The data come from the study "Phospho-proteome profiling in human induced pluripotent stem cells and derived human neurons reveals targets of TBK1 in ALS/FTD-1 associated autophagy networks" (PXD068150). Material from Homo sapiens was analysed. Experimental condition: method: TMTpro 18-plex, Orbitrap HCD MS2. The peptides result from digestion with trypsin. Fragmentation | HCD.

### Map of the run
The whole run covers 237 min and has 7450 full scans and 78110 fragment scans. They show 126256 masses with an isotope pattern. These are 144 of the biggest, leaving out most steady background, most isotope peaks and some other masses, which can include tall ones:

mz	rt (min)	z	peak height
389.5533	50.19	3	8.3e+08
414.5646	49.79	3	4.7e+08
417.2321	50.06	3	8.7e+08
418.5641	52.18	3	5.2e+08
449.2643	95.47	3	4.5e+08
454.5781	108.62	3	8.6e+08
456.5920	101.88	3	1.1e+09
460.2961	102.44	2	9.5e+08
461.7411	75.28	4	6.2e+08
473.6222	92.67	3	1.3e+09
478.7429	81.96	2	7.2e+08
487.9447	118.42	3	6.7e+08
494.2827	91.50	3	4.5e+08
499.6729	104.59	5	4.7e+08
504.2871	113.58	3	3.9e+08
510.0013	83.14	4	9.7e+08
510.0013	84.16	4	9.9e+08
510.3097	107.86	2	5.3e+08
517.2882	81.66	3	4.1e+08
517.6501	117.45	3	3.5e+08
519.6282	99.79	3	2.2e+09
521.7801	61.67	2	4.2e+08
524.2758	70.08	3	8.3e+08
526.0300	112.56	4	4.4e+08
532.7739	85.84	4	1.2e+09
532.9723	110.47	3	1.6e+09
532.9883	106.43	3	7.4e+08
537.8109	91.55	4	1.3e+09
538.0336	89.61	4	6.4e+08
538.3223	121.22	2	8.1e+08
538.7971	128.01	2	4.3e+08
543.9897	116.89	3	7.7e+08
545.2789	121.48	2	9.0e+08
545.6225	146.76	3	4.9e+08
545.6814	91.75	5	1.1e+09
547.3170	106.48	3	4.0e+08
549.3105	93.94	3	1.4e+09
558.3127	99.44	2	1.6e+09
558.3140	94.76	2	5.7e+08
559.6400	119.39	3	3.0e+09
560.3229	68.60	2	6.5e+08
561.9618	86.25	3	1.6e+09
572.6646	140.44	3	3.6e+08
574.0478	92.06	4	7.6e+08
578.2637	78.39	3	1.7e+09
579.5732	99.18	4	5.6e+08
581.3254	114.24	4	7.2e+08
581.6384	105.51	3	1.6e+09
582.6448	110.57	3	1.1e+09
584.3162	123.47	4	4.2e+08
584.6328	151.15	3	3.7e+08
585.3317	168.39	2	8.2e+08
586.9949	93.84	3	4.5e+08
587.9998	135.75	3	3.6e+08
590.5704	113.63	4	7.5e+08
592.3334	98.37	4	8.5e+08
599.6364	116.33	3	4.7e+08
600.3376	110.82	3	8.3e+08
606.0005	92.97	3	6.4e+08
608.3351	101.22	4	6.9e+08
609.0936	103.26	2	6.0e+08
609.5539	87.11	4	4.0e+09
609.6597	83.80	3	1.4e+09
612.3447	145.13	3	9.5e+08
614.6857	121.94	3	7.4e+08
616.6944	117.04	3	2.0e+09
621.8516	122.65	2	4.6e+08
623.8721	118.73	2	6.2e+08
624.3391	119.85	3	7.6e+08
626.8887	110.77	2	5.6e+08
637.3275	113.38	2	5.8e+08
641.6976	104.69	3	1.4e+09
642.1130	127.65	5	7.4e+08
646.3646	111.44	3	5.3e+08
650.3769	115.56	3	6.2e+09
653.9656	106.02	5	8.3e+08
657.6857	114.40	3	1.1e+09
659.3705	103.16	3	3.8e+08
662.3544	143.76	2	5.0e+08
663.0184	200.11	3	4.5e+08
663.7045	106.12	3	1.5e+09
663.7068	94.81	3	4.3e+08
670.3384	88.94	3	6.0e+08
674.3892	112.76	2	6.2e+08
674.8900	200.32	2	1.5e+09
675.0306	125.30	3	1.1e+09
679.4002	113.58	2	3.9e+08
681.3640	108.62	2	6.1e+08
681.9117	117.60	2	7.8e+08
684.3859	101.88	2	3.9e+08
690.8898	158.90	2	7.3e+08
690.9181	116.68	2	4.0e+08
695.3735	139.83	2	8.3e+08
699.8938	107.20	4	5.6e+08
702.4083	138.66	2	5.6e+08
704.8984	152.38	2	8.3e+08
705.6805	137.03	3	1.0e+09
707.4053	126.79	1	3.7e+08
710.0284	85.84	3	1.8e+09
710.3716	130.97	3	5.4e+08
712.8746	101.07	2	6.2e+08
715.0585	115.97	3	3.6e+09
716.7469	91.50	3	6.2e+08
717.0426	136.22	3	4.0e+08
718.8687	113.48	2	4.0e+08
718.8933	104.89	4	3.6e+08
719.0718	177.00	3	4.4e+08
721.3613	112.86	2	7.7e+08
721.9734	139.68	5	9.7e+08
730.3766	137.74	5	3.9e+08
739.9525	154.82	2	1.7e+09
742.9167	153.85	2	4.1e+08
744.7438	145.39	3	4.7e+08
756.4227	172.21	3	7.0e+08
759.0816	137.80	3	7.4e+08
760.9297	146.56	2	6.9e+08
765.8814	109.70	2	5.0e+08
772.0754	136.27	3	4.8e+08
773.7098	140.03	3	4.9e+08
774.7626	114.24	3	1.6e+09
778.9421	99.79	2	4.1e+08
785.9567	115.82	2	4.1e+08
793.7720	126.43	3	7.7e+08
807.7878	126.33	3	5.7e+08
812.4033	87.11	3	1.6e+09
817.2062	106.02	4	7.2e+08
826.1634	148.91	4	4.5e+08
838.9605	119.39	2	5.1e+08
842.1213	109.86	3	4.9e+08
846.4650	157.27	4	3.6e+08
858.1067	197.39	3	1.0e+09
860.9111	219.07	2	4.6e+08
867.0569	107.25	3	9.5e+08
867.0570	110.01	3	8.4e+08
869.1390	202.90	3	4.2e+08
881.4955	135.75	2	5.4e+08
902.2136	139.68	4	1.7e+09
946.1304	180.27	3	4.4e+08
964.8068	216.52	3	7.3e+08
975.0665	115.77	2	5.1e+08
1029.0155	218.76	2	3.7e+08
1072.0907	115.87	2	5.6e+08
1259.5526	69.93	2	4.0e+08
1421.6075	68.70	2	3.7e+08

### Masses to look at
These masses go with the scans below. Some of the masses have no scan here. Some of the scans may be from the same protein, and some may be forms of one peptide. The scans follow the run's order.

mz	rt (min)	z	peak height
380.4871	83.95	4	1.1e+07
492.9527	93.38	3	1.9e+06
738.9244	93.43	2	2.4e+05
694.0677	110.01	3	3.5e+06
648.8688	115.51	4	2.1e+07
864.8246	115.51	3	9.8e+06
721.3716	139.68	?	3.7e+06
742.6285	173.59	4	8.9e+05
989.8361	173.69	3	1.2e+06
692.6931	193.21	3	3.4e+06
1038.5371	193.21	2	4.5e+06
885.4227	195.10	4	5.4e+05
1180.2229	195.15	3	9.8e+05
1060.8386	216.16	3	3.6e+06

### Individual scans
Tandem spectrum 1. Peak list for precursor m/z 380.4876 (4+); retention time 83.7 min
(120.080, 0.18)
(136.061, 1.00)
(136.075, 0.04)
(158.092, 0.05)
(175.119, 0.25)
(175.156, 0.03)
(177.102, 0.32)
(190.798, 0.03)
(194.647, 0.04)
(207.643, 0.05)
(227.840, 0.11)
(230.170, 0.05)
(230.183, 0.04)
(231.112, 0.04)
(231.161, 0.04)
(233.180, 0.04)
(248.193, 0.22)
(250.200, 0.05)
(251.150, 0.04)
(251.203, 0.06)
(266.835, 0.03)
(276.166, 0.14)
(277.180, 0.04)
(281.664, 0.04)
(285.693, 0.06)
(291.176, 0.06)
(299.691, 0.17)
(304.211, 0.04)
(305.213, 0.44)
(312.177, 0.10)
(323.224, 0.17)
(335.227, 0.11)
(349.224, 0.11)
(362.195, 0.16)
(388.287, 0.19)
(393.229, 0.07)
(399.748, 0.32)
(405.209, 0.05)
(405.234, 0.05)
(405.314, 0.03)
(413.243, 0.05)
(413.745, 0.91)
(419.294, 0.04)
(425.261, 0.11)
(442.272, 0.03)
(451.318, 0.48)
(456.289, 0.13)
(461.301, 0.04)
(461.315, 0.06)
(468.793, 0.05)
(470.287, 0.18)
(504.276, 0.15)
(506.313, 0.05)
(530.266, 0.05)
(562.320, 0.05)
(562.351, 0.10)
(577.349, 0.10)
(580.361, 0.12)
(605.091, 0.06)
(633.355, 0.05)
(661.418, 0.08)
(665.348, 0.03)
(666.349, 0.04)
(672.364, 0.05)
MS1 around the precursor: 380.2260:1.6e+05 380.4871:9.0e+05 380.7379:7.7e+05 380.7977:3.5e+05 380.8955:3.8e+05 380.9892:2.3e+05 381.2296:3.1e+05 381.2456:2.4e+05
Identified fragments:
451.32 → y1
580.36 → y2
461.32 → b1
231.16 → b1 2+
299.69 → b2 2+
349.22 → b3 2+
413.75 → b4 2+
276.17 → b4 3+
470.29 → b5 2+
562.35 → y2-H2O
291.18 → b2-NH3 2+
405.23 → b4-NH3 2+
305.21 → tag ion
Shortlist:
- [+304.2071]-RHVELEK[+304.2071] [confident, 99%]
Source protein: Cytoplasmic 60S subunit biogenesis factor ZNF622 (ZNF622, Q969S3)

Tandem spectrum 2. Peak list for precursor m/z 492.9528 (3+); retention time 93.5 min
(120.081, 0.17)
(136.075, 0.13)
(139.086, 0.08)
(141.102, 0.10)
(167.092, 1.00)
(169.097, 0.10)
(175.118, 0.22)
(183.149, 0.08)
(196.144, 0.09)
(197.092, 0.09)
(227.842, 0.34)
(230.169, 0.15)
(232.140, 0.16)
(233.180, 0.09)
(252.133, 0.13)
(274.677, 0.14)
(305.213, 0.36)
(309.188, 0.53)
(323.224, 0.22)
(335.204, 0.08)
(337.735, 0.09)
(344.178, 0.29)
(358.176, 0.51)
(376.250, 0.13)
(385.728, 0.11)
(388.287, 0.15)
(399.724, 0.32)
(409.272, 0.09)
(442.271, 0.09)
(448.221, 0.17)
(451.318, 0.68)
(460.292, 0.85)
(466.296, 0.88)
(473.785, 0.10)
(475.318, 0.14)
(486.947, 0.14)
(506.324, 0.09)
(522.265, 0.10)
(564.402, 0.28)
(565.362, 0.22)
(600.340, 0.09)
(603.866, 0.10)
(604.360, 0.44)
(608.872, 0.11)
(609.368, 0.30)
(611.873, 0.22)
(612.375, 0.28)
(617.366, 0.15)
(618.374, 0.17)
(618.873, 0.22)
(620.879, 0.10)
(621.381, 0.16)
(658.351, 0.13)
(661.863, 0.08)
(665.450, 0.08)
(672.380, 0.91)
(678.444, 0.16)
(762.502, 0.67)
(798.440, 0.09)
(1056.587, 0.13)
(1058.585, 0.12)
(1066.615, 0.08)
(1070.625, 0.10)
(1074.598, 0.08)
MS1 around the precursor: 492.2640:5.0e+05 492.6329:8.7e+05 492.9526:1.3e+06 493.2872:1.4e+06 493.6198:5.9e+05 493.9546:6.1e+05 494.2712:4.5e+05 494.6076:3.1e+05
Identified fragments:
451.32 → y1
564.40 → y2
665.45 → y3
762.50 → y4
274.68 → b2 2+
358.18 → b3 2+
617.37 → b3-H3PO4
309.19 → b3-H3PO4 2+
448.22 → b5-H2O 2+
460.29 → prec-H3PO4 3+
486.95 → prec-H2O 3+
305.21 → tag ion
Shortlist:
- [+304.2071]-SRS[+79.9663]PTIK[+304.2071] [confident, 98%]
Source protein: Arginine/serine-rich protein PNISR (PNISR, Q8TF01)

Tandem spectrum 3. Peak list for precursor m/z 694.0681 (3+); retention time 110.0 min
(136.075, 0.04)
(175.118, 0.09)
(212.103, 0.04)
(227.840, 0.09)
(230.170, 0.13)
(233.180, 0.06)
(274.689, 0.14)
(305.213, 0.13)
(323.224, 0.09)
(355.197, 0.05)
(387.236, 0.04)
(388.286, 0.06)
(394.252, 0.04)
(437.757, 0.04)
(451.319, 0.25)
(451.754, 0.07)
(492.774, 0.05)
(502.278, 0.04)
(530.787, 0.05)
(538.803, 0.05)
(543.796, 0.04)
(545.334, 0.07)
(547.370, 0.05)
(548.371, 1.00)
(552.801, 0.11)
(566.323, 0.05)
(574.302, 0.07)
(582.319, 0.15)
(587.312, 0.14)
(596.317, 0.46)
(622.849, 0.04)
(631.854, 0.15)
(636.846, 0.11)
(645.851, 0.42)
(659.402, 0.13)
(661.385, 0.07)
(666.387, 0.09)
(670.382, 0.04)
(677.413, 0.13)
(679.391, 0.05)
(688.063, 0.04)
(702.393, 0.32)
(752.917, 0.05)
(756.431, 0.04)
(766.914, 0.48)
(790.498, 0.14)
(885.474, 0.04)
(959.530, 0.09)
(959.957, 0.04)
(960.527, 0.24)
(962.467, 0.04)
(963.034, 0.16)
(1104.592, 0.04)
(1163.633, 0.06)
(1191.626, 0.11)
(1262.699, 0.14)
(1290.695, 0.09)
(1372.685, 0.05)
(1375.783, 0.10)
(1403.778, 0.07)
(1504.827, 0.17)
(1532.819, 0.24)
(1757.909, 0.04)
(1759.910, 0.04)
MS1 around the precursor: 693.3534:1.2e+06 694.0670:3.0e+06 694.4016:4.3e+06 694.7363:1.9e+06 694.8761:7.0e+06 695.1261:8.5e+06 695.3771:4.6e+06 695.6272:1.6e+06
Identified fragments:
451.32 → y1
548.37 → y2
274.69 → y2 2+
677.41 → y3
790.50 → y4
387.24 → b4 2+
451.75 → b5 2+
502.28 → b6 2+
1104.59 → b7
552.80 → b7 2+
1191.63 → b8
596.32 → b8 2+
1290.70 → b9
645.85 → b9 2+
1403.78 → b10
702.39 → b10 2+
1532.82 → b11
766.91 → b11 2+
659.40 → y3-H2O
545.33 → b2-NH3
756.43 → b4-NH3
885.47 → b5-NH3
543.80 → b7-H2O 2+
587.31 → b8-H2O 2+
636.85 → b9-H2O 2+
1163.63 → a8
1262.70 → a9
1375.78 → a10
1504.83 → a11
688.06 → prec-H2O 3+
212.10 → PN internal
305.21 → tag ion
Shortlist:
- [+304.2071]-RTPNETTSVLEPK[+304.2071] [confident, 99%]
Source protein: Arginine/serine-rich protein PNISR (PNISR, Q8TF01)

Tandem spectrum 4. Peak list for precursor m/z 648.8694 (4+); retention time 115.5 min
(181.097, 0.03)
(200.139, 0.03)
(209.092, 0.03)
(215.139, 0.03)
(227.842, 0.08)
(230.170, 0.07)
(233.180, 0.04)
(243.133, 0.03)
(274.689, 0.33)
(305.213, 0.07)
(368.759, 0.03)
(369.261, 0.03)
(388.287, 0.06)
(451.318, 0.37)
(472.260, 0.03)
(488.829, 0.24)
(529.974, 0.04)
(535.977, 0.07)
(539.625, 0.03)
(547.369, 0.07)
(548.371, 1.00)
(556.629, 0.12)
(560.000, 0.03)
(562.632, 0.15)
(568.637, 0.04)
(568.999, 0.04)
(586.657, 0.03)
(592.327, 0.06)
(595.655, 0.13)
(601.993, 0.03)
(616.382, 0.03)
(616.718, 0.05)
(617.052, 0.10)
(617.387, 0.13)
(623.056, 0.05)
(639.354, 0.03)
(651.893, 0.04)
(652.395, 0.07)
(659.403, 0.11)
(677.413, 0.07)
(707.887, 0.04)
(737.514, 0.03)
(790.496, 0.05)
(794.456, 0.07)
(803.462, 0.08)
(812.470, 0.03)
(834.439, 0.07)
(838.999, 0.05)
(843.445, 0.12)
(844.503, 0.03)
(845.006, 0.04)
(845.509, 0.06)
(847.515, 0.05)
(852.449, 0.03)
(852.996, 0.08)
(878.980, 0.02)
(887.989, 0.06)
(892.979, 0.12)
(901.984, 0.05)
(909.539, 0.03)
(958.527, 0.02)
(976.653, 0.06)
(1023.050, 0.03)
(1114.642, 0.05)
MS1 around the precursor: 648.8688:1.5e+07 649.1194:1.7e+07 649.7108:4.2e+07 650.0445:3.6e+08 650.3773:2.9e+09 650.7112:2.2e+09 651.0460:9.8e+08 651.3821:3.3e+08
Against scan 3, this peptide measures about 512.27 Da heavier. Recurring here: that scan's y1, y2, y2 2+, y3 and y4. Shifted by that mass, divided by the ion's charge: that scan's b5 2+ to 707.89 (b6 2+ here), b8 2+ to 852.45 (b9 2+ here), b9 2+ to 901.98 (b10 2+ here), b10 2+ to 958.53 (b11 2+ here), b11 2+ to 1023.05 (b12 2+ here).
Identified fragments:
451.32 → y1
548.37 → y2
274.69 → y2 2+
677.41 → y3
790.50 → y4
737.51 → b1
369.26 → b1 2+
707.89 → b6 2+
472.26 → b6 3+
539.63 → b8 3+
852.45 → b9 2+
568.64 → b9 3+
901.98 → b10 2+
958.53 → b11 2+
639.35 → b11 3+
1023.05 → b12 2+
659.40 → y3-H2O
976.65 → b3-H3PO4
488.83 → b3-H3PO4 2+
803.46 → b9-H3PO4 2+
843.45 → b9-H2O 2+
853.00 → b10-H3PO4 2+
892.98 → b10-H2O 2+
909.54 → b11-H3PO4 2+
215.14 → LE-CO internal
243.13 → LE internal
305.21 → tag ion
Shortlist:
- [+304.2071]-K[+304.2071]RT[+79.9663]PNETTSVLEPK[+304.2071] [confident, 98%]
Source protein: Arginine/serine-rich protein PNISR (PNISR, Q8TF01)

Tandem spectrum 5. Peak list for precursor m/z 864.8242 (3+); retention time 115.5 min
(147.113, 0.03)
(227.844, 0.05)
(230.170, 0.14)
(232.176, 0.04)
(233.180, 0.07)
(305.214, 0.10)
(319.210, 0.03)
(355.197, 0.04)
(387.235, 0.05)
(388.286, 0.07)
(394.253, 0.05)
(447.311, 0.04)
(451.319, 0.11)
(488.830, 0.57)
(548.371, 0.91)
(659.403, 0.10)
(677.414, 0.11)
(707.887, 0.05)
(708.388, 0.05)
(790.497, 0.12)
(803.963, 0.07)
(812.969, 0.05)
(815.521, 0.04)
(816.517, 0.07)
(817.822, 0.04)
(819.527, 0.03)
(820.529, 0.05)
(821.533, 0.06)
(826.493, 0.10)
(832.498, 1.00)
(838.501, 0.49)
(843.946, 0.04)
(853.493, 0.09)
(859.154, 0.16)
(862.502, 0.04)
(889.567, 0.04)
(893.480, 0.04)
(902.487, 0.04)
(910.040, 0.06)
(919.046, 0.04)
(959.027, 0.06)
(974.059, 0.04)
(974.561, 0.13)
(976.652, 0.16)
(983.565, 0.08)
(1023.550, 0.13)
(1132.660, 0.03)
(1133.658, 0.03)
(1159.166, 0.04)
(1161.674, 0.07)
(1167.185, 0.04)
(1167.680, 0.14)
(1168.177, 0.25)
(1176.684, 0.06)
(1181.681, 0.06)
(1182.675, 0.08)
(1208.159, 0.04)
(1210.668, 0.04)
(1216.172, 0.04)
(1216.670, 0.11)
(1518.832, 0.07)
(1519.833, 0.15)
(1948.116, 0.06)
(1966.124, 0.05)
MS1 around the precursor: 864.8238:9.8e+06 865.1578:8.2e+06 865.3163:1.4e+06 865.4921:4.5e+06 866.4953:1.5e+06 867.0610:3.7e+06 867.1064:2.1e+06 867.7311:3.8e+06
Same neutral mass as scan 4, at another charge and at about the same time. The peaks in common include that scan's b6 2+, y1, y2, y3 and y4.
Identified fragments:
451.32 → y1
548.37 → y2
677.41 → y3
790.50 → y4
889.57 → y5
1518.83 → y11
447.31 → b2 2+
707.89 → b6 2+
659.40 → y3-H2O
387.24 → y4-NH3 2+
1161.67 → y8-NH3
976.65 → b3-H3PO4
488.83 → b3-H3PO4 2+
974.06 → b12-H3PO4 2+
859.15 → prec-NH3 3+
305.21 → tag ion
708.39 → b6 2+ isotope
Shortlist:
- [+304.2071]-K[+304.2071]RT[+79.9663]PNETTSVLEPK[+304.2071] [confident, 99%]
Source protein: Arginine/serine-rich protein PNISR (PNISR, Q8TF01)

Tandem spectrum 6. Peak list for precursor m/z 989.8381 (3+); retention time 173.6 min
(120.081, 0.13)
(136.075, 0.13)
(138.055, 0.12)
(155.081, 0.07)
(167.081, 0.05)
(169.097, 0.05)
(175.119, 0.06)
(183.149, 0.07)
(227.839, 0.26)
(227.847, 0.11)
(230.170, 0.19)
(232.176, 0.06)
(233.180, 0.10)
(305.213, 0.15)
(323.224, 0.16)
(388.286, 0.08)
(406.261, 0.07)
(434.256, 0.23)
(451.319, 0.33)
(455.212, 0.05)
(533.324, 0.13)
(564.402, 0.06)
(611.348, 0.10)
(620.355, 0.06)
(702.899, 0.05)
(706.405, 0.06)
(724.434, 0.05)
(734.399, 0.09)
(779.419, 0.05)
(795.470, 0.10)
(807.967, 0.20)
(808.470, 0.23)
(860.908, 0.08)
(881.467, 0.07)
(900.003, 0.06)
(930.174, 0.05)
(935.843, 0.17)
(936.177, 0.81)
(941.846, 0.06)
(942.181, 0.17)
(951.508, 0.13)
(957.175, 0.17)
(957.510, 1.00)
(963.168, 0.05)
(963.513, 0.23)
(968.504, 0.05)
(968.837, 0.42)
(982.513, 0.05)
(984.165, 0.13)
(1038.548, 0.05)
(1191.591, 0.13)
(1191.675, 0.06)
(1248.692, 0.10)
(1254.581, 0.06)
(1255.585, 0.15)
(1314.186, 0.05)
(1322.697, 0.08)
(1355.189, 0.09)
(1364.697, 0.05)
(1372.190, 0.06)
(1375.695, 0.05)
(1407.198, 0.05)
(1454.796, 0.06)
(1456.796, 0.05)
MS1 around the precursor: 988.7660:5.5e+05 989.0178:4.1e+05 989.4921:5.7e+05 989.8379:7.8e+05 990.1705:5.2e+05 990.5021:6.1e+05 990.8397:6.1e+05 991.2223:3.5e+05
Identified fragments:
451.32 → y1
611.35 → y2
724.43 → y3
795.47 → y4
1191.68 → y8
1248.69 → y9
702.90 → y10 2+
807.97 → y12 2+
434.26 → b1
533.32 → b2
620.36 → b3
734.40 → b4
881.47 → b5
982.51 → b6
1255.59 → b9-H3PO4
406.26 → a1
706.41 → a4
957.18 → prec-H3PO4 3+
968.50 → prec-CH4SO 3+
984.17 → prec-NH3 3+
120.08 → imm(F)
305.21 → tag ion
808.47 → y12 2+ isotope
Shortlist:
- [+304.2071]-EVSNFTM[+15.9949]GS[+79.9663]PLRGPGLEALC[+57.0215]K[+304.2071] [confident, 98%]
Source protein: Transcription regulator protein BACH2 (BACH2, Q9BYV9)

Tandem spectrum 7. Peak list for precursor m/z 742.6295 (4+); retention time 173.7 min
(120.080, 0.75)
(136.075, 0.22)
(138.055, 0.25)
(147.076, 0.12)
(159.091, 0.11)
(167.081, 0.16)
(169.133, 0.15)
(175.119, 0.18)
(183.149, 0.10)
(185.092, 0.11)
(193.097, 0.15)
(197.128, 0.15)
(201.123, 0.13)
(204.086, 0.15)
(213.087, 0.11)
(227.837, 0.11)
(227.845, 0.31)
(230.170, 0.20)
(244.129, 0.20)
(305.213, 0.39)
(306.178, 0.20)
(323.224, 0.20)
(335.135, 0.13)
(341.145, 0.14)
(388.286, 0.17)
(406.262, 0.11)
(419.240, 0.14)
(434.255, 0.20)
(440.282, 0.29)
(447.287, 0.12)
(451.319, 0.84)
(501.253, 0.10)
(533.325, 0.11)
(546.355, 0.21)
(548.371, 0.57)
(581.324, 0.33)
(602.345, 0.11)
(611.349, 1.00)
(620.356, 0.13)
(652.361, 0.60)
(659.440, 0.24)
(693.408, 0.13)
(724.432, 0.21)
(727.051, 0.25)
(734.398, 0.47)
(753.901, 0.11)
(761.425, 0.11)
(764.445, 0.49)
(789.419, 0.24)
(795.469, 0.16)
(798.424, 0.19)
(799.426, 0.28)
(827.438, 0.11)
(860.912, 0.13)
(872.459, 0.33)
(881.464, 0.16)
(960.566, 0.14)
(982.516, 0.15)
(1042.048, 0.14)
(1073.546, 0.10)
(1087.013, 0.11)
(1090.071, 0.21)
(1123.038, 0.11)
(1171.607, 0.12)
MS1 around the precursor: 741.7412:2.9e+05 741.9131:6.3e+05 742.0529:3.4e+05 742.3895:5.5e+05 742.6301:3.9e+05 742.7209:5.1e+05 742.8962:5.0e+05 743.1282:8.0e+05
Same neutral mass as scan 6, in a different charge state and at about the same time. The peaks in common include scan 6's b3, b4, b5, b6, y1, y2, y3 and y4.
Identified fragments:
451.32 → y1
611.35 → y2
306.18 → y2 2+
724.43 → y3
795.47 → y4
434.26 → b1
533.33 → b2
620.36 → b3
734.40 → b4
881.46 → b5
982.52 → b6
1087.01 → b17 2+
602.35 → b3-H2O
1073.55 → b18-H3PO4 2+
406.26 → a1
581.32 → PGLEAL internal
120.08 → imm(F)
305.21 → tag ion
Shortlist:
- [+304.2071]-EVSNFTM[+15.9949]GS[+79.9663]PLRGPGLEALC[+57.0215]K[+304.2071] [confident, 98%]
Source protein: Transcription regulator protein BACH2 (BACH2, Q9BYV9)

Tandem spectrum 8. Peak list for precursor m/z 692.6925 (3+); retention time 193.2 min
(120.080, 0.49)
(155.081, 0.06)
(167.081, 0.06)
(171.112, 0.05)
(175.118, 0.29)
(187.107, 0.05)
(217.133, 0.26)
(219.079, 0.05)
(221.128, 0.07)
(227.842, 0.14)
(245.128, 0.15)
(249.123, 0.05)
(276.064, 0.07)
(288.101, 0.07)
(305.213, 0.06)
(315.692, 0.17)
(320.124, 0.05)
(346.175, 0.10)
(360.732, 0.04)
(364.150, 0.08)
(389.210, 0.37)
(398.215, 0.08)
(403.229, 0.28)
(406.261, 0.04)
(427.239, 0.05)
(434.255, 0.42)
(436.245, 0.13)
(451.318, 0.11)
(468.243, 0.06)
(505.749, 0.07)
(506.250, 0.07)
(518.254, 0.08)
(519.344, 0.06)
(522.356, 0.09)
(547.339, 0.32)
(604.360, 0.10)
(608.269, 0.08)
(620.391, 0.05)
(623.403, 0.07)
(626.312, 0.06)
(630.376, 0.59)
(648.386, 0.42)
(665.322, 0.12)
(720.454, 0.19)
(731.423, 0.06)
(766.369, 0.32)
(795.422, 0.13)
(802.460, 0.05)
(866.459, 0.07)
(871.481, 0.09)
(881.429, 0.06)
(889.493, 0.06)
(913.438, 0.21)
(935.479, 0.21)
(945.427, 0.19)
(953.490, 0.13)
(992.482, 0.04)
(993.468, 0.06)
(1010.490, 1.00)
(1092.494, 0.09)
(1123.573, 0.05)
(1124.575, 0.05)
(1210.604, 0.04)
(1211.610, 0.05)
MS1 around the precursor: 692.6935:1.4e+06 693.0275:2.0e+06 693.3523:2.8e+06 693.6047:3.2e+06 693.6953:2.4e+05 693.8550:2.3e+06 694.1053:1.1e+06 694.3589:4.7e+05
Identified fragments:
175.12 → y1
403.23 → y3
518.25 → y4
665.32 → y5
766.37 → y6
913.44 → y7
1010.49 → y8
505.75 → y8 2+
1123.57 → y9
1210.60 → y10
434.26 → b1
547.34 → b2
648.39 → b3
795.42 → b4
866.46 → b5
953.49 → b6
992.48 → y8-H2O
993.47 → y8-NH3
630.38 → b3-H2O
731.42 → b4-CH4SO
802.46 → b5-CH4SO
889.49 → b6-CH4SO
935.48 → b6-H2O
406.26 → a1
519.34 → a2
620.39 → a3
217.13 → PF-CO internal
219.08 → M[+15.9949]A internal
221.13 → FT-CO internal
245.13 → PF internal
249.12 → FT internal
320.12 → TM[+15.9949]A internal
346.18 → PFT internal
364.15 → TFD internal
608.27 → PFTFD internal
120.08 → imm(F)
305.21 → tag ion
506.25 → y8 2+ isotope
1124.58 → y9 isotope
1211.61 → y10 isotope
Shortlist:
- [+304.2071]-ELTM[+15.9949]ASLPFTFDVER [confident, 99%]
Source protein: 5'-3' exoribonuclease 2 (XRN2, Q9H0D6)

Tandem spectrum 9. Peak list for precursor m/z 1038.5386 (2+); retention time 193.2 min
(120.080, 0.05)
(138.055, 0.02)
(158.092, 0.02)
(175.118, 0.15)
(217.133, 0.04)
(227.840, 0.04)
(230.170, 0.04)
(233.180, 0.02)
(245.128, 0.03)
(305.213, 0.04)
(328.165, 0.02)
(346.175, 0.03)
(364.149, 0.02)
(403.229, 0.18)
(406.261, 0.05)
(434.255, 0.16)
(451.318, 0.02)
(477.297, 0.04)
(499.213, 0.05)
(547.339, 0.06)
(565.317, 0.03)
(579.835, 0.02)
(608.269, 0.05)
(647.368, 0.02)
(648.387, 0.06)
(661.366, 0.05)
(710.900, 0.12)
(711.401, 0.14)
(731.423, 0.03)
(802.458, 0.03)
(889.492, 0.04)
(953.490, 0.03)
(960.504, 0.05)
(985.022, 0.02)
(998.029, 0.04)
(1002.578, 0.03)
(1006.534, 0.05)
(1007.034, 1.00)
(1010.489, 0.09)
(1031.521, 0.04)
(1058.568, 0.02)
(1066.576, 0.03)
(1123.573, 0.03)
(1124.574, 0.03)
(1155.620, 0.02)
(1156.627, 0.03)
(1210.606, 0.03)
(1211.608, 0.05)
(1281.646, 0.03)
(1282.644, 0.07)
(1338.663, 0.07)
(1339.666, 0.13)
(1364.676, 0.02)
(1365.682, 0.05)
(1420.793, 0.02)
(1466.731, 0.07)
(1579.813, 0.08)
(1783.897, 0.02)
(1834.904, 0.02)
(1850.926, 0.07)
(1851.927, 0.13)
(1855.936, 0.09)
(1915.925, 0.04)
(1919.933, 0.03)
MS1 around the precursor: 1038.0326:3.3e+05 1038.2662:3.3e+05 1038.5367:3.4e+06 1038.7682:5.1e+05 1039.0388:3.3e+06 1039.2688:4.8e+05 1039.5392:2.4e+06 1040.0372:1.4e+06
Same neutral mass as scan 8, at another charge and at about the same time. Shared peaks include scan 8's b2, b3, b6, y1, y3, y8, y9 and y10.
Identified fragments:
175.12 → y1
403.23 → y3
1010.49 → y8
1123.57 → y9
1210.61 → y10
1281.65 → y11
434.26 → b1
547.34 → b2
648.39 → b3
953.49 → b6
1066.58 → b7
158.09 → y1-NH3
1364.68 → y12-CH4SO
731.42 → b4-CH4SO
802.46 → b5-CH4SO
889.49 → b6-CH4SO
1002.58 → b7-CH4SO
406.26 → a1
1006.53 → prec-CH4SO 2+
328.17 → PFT-H2O internal
346.18 → PFT internal
364.15 → TFD internal
608.27 → PFTFD internal
120.08 → imm(F)
305.21 → tag ion
1124.57 → y9 isotope
Shortlist:
- [+304.2071]-ELTM[+15.9949]ASLPFTFDVER [confident, 99%]
Source protein: 5'-3' exoribonuclease 2 (XRN2, Q9H0D6)

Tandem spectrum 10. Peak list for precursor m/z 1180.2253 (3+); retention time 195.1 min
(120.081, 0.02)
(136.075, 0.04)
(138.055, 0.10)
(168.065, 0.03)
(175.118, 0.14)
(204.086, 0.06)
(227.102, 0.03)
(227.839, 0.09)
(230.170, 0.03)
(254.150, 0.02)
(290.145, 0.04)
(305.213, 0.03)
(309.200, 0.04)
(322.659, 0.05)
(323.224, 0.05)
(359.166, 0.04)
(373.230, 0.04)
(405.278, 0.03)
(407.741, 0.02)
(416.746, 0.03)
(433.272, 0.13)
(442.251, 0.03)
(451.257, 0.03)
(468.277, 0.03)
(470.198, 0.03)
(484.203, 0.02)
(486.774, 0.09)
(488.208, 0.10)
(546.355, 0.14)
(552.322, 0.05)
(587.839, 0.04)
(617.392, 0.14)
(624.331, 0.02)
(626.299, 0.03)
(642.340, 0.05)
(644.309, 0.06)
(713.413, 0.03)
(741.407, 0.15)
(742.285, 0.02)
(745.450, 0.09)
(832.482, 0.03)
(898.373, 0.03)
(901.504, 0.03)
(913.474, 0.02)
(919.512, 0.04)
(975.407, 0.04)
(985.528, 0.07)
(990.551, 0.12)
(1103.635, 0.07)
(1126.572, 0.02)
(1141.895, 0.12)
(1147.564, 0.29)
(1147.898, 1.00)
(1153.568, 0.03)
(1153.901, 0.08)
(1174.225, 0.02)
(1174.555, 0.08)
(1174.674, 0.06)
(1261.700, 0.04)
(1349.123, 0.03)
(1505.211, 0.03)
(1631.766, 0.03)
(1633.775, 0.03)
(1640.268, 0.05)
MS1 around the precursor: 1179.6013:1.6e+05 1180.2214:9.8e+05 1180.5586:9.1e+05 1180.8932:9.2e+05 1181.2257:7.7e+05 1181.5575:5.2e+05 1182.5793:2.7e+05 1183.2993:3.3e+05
Identified fragments:
175.12 → y1
290.15 → y2
742.29 → y5
433.27 → b1
546.36 → b2
617.39 → b3
745.45 → b4
832.48 → b5
919.51 → b6
990.55 → b7
1103.64 → b8
1174.67 → b9
1261.70 → b10
359.17 → y3-H3PO4
644.31 → y5-H3PO4
322.66 → y5-H3PO4 2+
975.41 → y8-H3PO4
488.21 → y8-H3PO4 2+
898.37 → y18-H3PO4 2+
901.50 → b6-H2O
1633.78 → b31-H3PO4 2+
405.28 → a1
1147.56 → prec-H3PO4 3+
1174.23 → prec-H2O 3+
1174.56 → prec-NH3 3+
136.08 → imm(Y)
305.21 → tag ion
1147.90 → prec-H3PO4 3+ isotope
Shortlist:
- [+304.2071]-QLAQSSALASLTGLGGLGGYGSGDSEDERS[+79.9663]DR [confident, 99%]
Source protein: Arginine/serine-rich protein PNISR (PNISR, Q8TF01)

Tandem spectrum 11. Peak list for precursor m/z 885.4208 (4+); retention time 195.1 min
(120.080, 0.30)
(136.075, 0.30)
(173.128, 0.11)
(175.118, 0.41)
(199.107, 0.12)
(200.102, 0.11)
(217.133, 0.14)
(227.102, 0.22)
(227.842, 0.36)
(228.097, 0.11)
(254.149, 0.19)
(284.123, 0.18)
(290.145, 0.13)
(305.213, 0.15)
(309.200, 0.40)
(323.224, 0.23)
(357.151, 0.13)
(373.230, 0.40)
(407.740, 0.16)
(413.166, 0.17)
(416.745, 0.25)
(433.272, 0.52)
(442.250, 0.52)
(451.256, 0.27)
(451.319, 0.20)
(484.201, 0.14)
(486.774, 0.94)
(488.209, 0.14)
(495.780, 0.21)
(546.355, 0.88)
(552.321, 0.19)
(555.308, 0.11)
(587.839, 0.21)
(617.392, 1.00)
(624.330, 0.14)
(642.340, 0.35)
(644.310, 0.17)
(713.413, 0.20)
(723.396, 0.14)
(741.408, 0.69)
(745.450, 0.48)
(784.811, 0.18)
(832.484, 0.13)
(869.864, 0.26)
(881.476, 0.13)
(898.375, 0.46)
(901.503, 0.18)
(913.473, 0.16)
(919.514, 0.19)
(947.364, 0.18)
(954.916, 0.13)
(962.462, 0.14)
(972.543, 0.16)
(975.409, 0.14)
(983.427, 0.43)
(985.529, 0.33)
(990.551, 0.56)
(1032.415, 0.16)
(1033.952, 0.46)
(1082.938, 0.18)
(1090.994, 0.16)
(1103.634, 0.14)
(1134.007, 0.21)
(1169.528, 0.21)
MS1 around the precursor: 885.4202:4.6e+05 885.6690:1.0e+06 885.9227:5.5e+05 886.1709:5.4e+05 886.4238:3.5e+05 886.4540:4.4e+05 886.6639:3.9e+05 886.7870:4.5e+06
The same neutral mass as scan 10, in a different charge state and at about the same time. The peaks in common include scan 10's b3, b4, b5, b6, b7, b8, y1 and y2.
Identified fragments:
175.12 → y1
290.15 → y2
947.36 → y18 2+
1032.42 → y20 2+
1082.94 → y21 2+
433.27 → b1
546.36 → b2
617.39 → b3
745.45 → b4
832.48 → b5
919.51 → b6
990.55 → b7
1103.63 → b8
644.31 → y5-H3PO4
975.41 → y8-H3PO4
488.21 → y8-H3PO4 2+
784.81 → y15-H3PO4 2+
869.86 → y17-H3PO4 2+
898.38 → y18-H3PO4 2+
954.92 → y19-H3PO4 2+
983.43 → y20-H3PO4 2+
1033.95 → y21-H3PO4 2+
1134.01 → y23-H3PO4 2+
1169.53 → y24-H3PO4 2+
901.50 → b6-H2O
972.54 → b7-H2O
200.10 → AQ internal
136.08 → imm(Y)
305.21 → tag ion
Shortlist:
- [+304.2071]-QLAQSSALASLTGLGGLGGYGSGDSEDERS[+79.9663]DR [fairly confident, 95%]
- [+304.2071]-QLAQSSALASLTGLGGLGGYGSGDS[+79.9663]EDERSDR [doubtful, 5%]
The peaks do not settle the modification site.
Source protein: Arginine/serine-rich protein PNISR (PNISR, Q8TF01)

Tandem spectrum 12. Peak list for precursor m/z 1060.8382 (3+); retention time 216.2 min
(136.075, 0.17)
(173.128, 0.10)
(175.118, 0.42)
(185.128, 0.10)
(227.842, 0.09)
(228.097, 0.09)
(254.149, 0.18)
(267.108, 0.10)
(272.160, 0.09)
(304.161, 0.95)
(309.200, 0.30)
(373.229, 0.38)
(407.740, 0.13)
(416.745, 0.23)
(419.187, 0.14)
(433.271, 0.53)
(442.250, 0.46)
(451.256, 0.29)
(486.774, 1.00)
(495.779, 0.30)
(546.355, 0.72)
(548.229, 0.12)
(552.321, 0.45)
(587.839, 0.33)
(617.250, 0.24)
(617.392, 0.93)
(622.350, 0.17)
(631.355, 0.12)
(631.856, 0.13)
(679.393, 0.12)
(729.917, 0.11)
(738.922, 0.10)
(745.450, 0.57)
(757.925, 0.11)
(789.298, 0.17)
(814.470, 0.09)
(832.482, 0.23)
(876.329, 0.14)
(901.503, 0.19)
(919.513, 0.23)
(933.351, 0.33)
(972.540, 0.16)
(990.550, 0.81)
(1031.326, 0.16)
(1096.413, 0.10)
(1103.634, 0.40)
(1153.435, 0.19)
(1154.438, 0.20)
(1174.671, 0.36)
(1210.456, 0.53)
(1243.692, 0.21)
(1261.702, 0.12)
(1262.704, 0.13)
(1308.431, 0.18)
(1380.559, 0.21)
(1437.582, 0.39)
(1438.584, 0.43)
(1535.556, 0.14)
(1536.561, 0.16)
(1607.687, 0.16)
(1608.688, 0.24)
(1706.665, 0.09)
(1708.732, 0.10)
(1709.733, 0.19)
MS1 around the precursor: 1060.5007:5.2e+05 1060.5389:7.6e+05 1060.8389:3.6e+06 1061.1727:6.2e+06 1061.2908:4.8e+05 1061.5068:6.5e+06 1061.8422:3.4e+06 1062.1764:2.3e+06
Relative to scan 10, this peptide measures about 358.16 Da lighter. Shared peaks include scan 10's b4, b5, b6, b7, b8, b9, b10 and y1.
Identified fragments:
175.12 → y1
304.16 → y2
419.19 → y3
548.23 → y4
1031.33 → y9
1308.43 → y12
1535.56 → y15
433.27 → b1
546.36 → b2
617.39 → b3
745.45 → b4
832.48 → b5
919.51 → b6
990.55 → b7
1103.63 → b8
1174.67 → b9
1261.70 → b10
617.25 → y5-H3PO4
789.30 → y7-H3PO4
876.33 → y8-H3PO4
933.35 → y9-H3PO4
1096.41 → y10-H3PO4
1153.44 → y11-H3PO4
1210.46 → y12-H3PO4
1380.56 → y14-H3PO4
1437.58 → y15-H3PO4
1607.69 → y17-H3PO4
1708.73 → y18-H3PO4
814.47 → b5-H2O
901.50 → b6-H2O
972.54 → b7-H2O
1243.69 → b10-H2O
185.13 → LA internal
254.15 → SAL-H2O internal
272.16 → SAL internal
136.08 → imm(Y)
1154.44 → y11-H3PO4 isotope
1262.70 → b10 isotope
1438.58 → y15-H3PO4 isotope
1536.56 → y15 isotope
1608.69 → y17-H3PO4 isotope
1709.73 → y18-H3PO4 isotope
Shortlist:
- [+304.2071]-QLAQSSALASLTGLGGLGGYGSGDS[+79.9663]EDER [confident, 99%]
Source protein: Arginine/serine-rich protein PNISR (PNISR, Q8TF01)

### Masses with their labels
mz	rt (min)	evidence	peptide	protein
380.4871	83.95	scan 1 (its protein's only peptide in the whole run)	[+304.2071]-RHVELEK[+304.2071]	ZNF622 (rests on one peptide)
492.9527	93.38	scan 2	[+304.2071]-SRS[+79.9663]PTIK[+304.2071]	PNISR
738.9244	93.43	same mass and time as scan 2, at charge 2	[+304.2071]-SRS[+79.9663]PTIK[+304.2071]	PNISR
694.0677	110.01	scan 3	[+304.2071]-RTPNETTSVLEPK[+304.2071]	PNISR
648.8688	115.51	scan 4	[+304.2071]-K[+304.2071]RT[+79.9663]PNETTSVLEPK[+304.2071]	PNISR
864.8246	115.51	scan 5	[+304.2071]-K[+304.2071]RT[+79.9663]PNETTSVLEPK[+304.2071]	PNISR
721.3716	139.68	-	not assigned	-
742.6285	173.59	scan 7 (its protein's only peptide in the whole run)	[+304.2071]-EVSNFTM[+15.9949]GS[+79.9663]PLRGPGLEALC[+57.0215]K[+304.2071]	BACH2 (rests on one peptide)
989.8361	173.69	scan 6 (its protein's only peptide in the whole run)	[+304.2071]-EVSNFTM[+15.9949]GS[+79.9663]PLRGPGLEALC[+57.0215]K[+304.2071]	BACH2 (rests on one peptide)
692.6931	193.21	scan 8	[+304.2071]-ELTM[+15.9949]ASLPFTFDVER	XRN2
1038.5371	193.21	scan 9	[+304.2071]-ELTM[+15.9949]ASLPFTFDVER	XRN2
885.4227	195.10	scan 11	[+304.2071]-QLAQSSALASLTGLGGLGGYGSGDSEDERS[+79.9663]DR (site uncertain)	PNISR
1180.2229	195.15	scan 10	[+304.2071]-QLAQSSALASLTGLGGLGGYGSGDSEDERS[+79.9663]DR	PNISR
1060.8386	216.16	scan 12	[+304.2071]-QLAQSSALASLTGLGGLGGYGSGDS[+79.9663]EDER	PNISR

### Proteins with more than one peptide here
- Scans 2, 3, 4, 5, 10, 11 and 12: 5 peptides of Arginine/serine-rich protein PNISR (PNISR, Q8TF01). These scans cover residues 372-403, 483-496 and 561-567 of its 805 residues.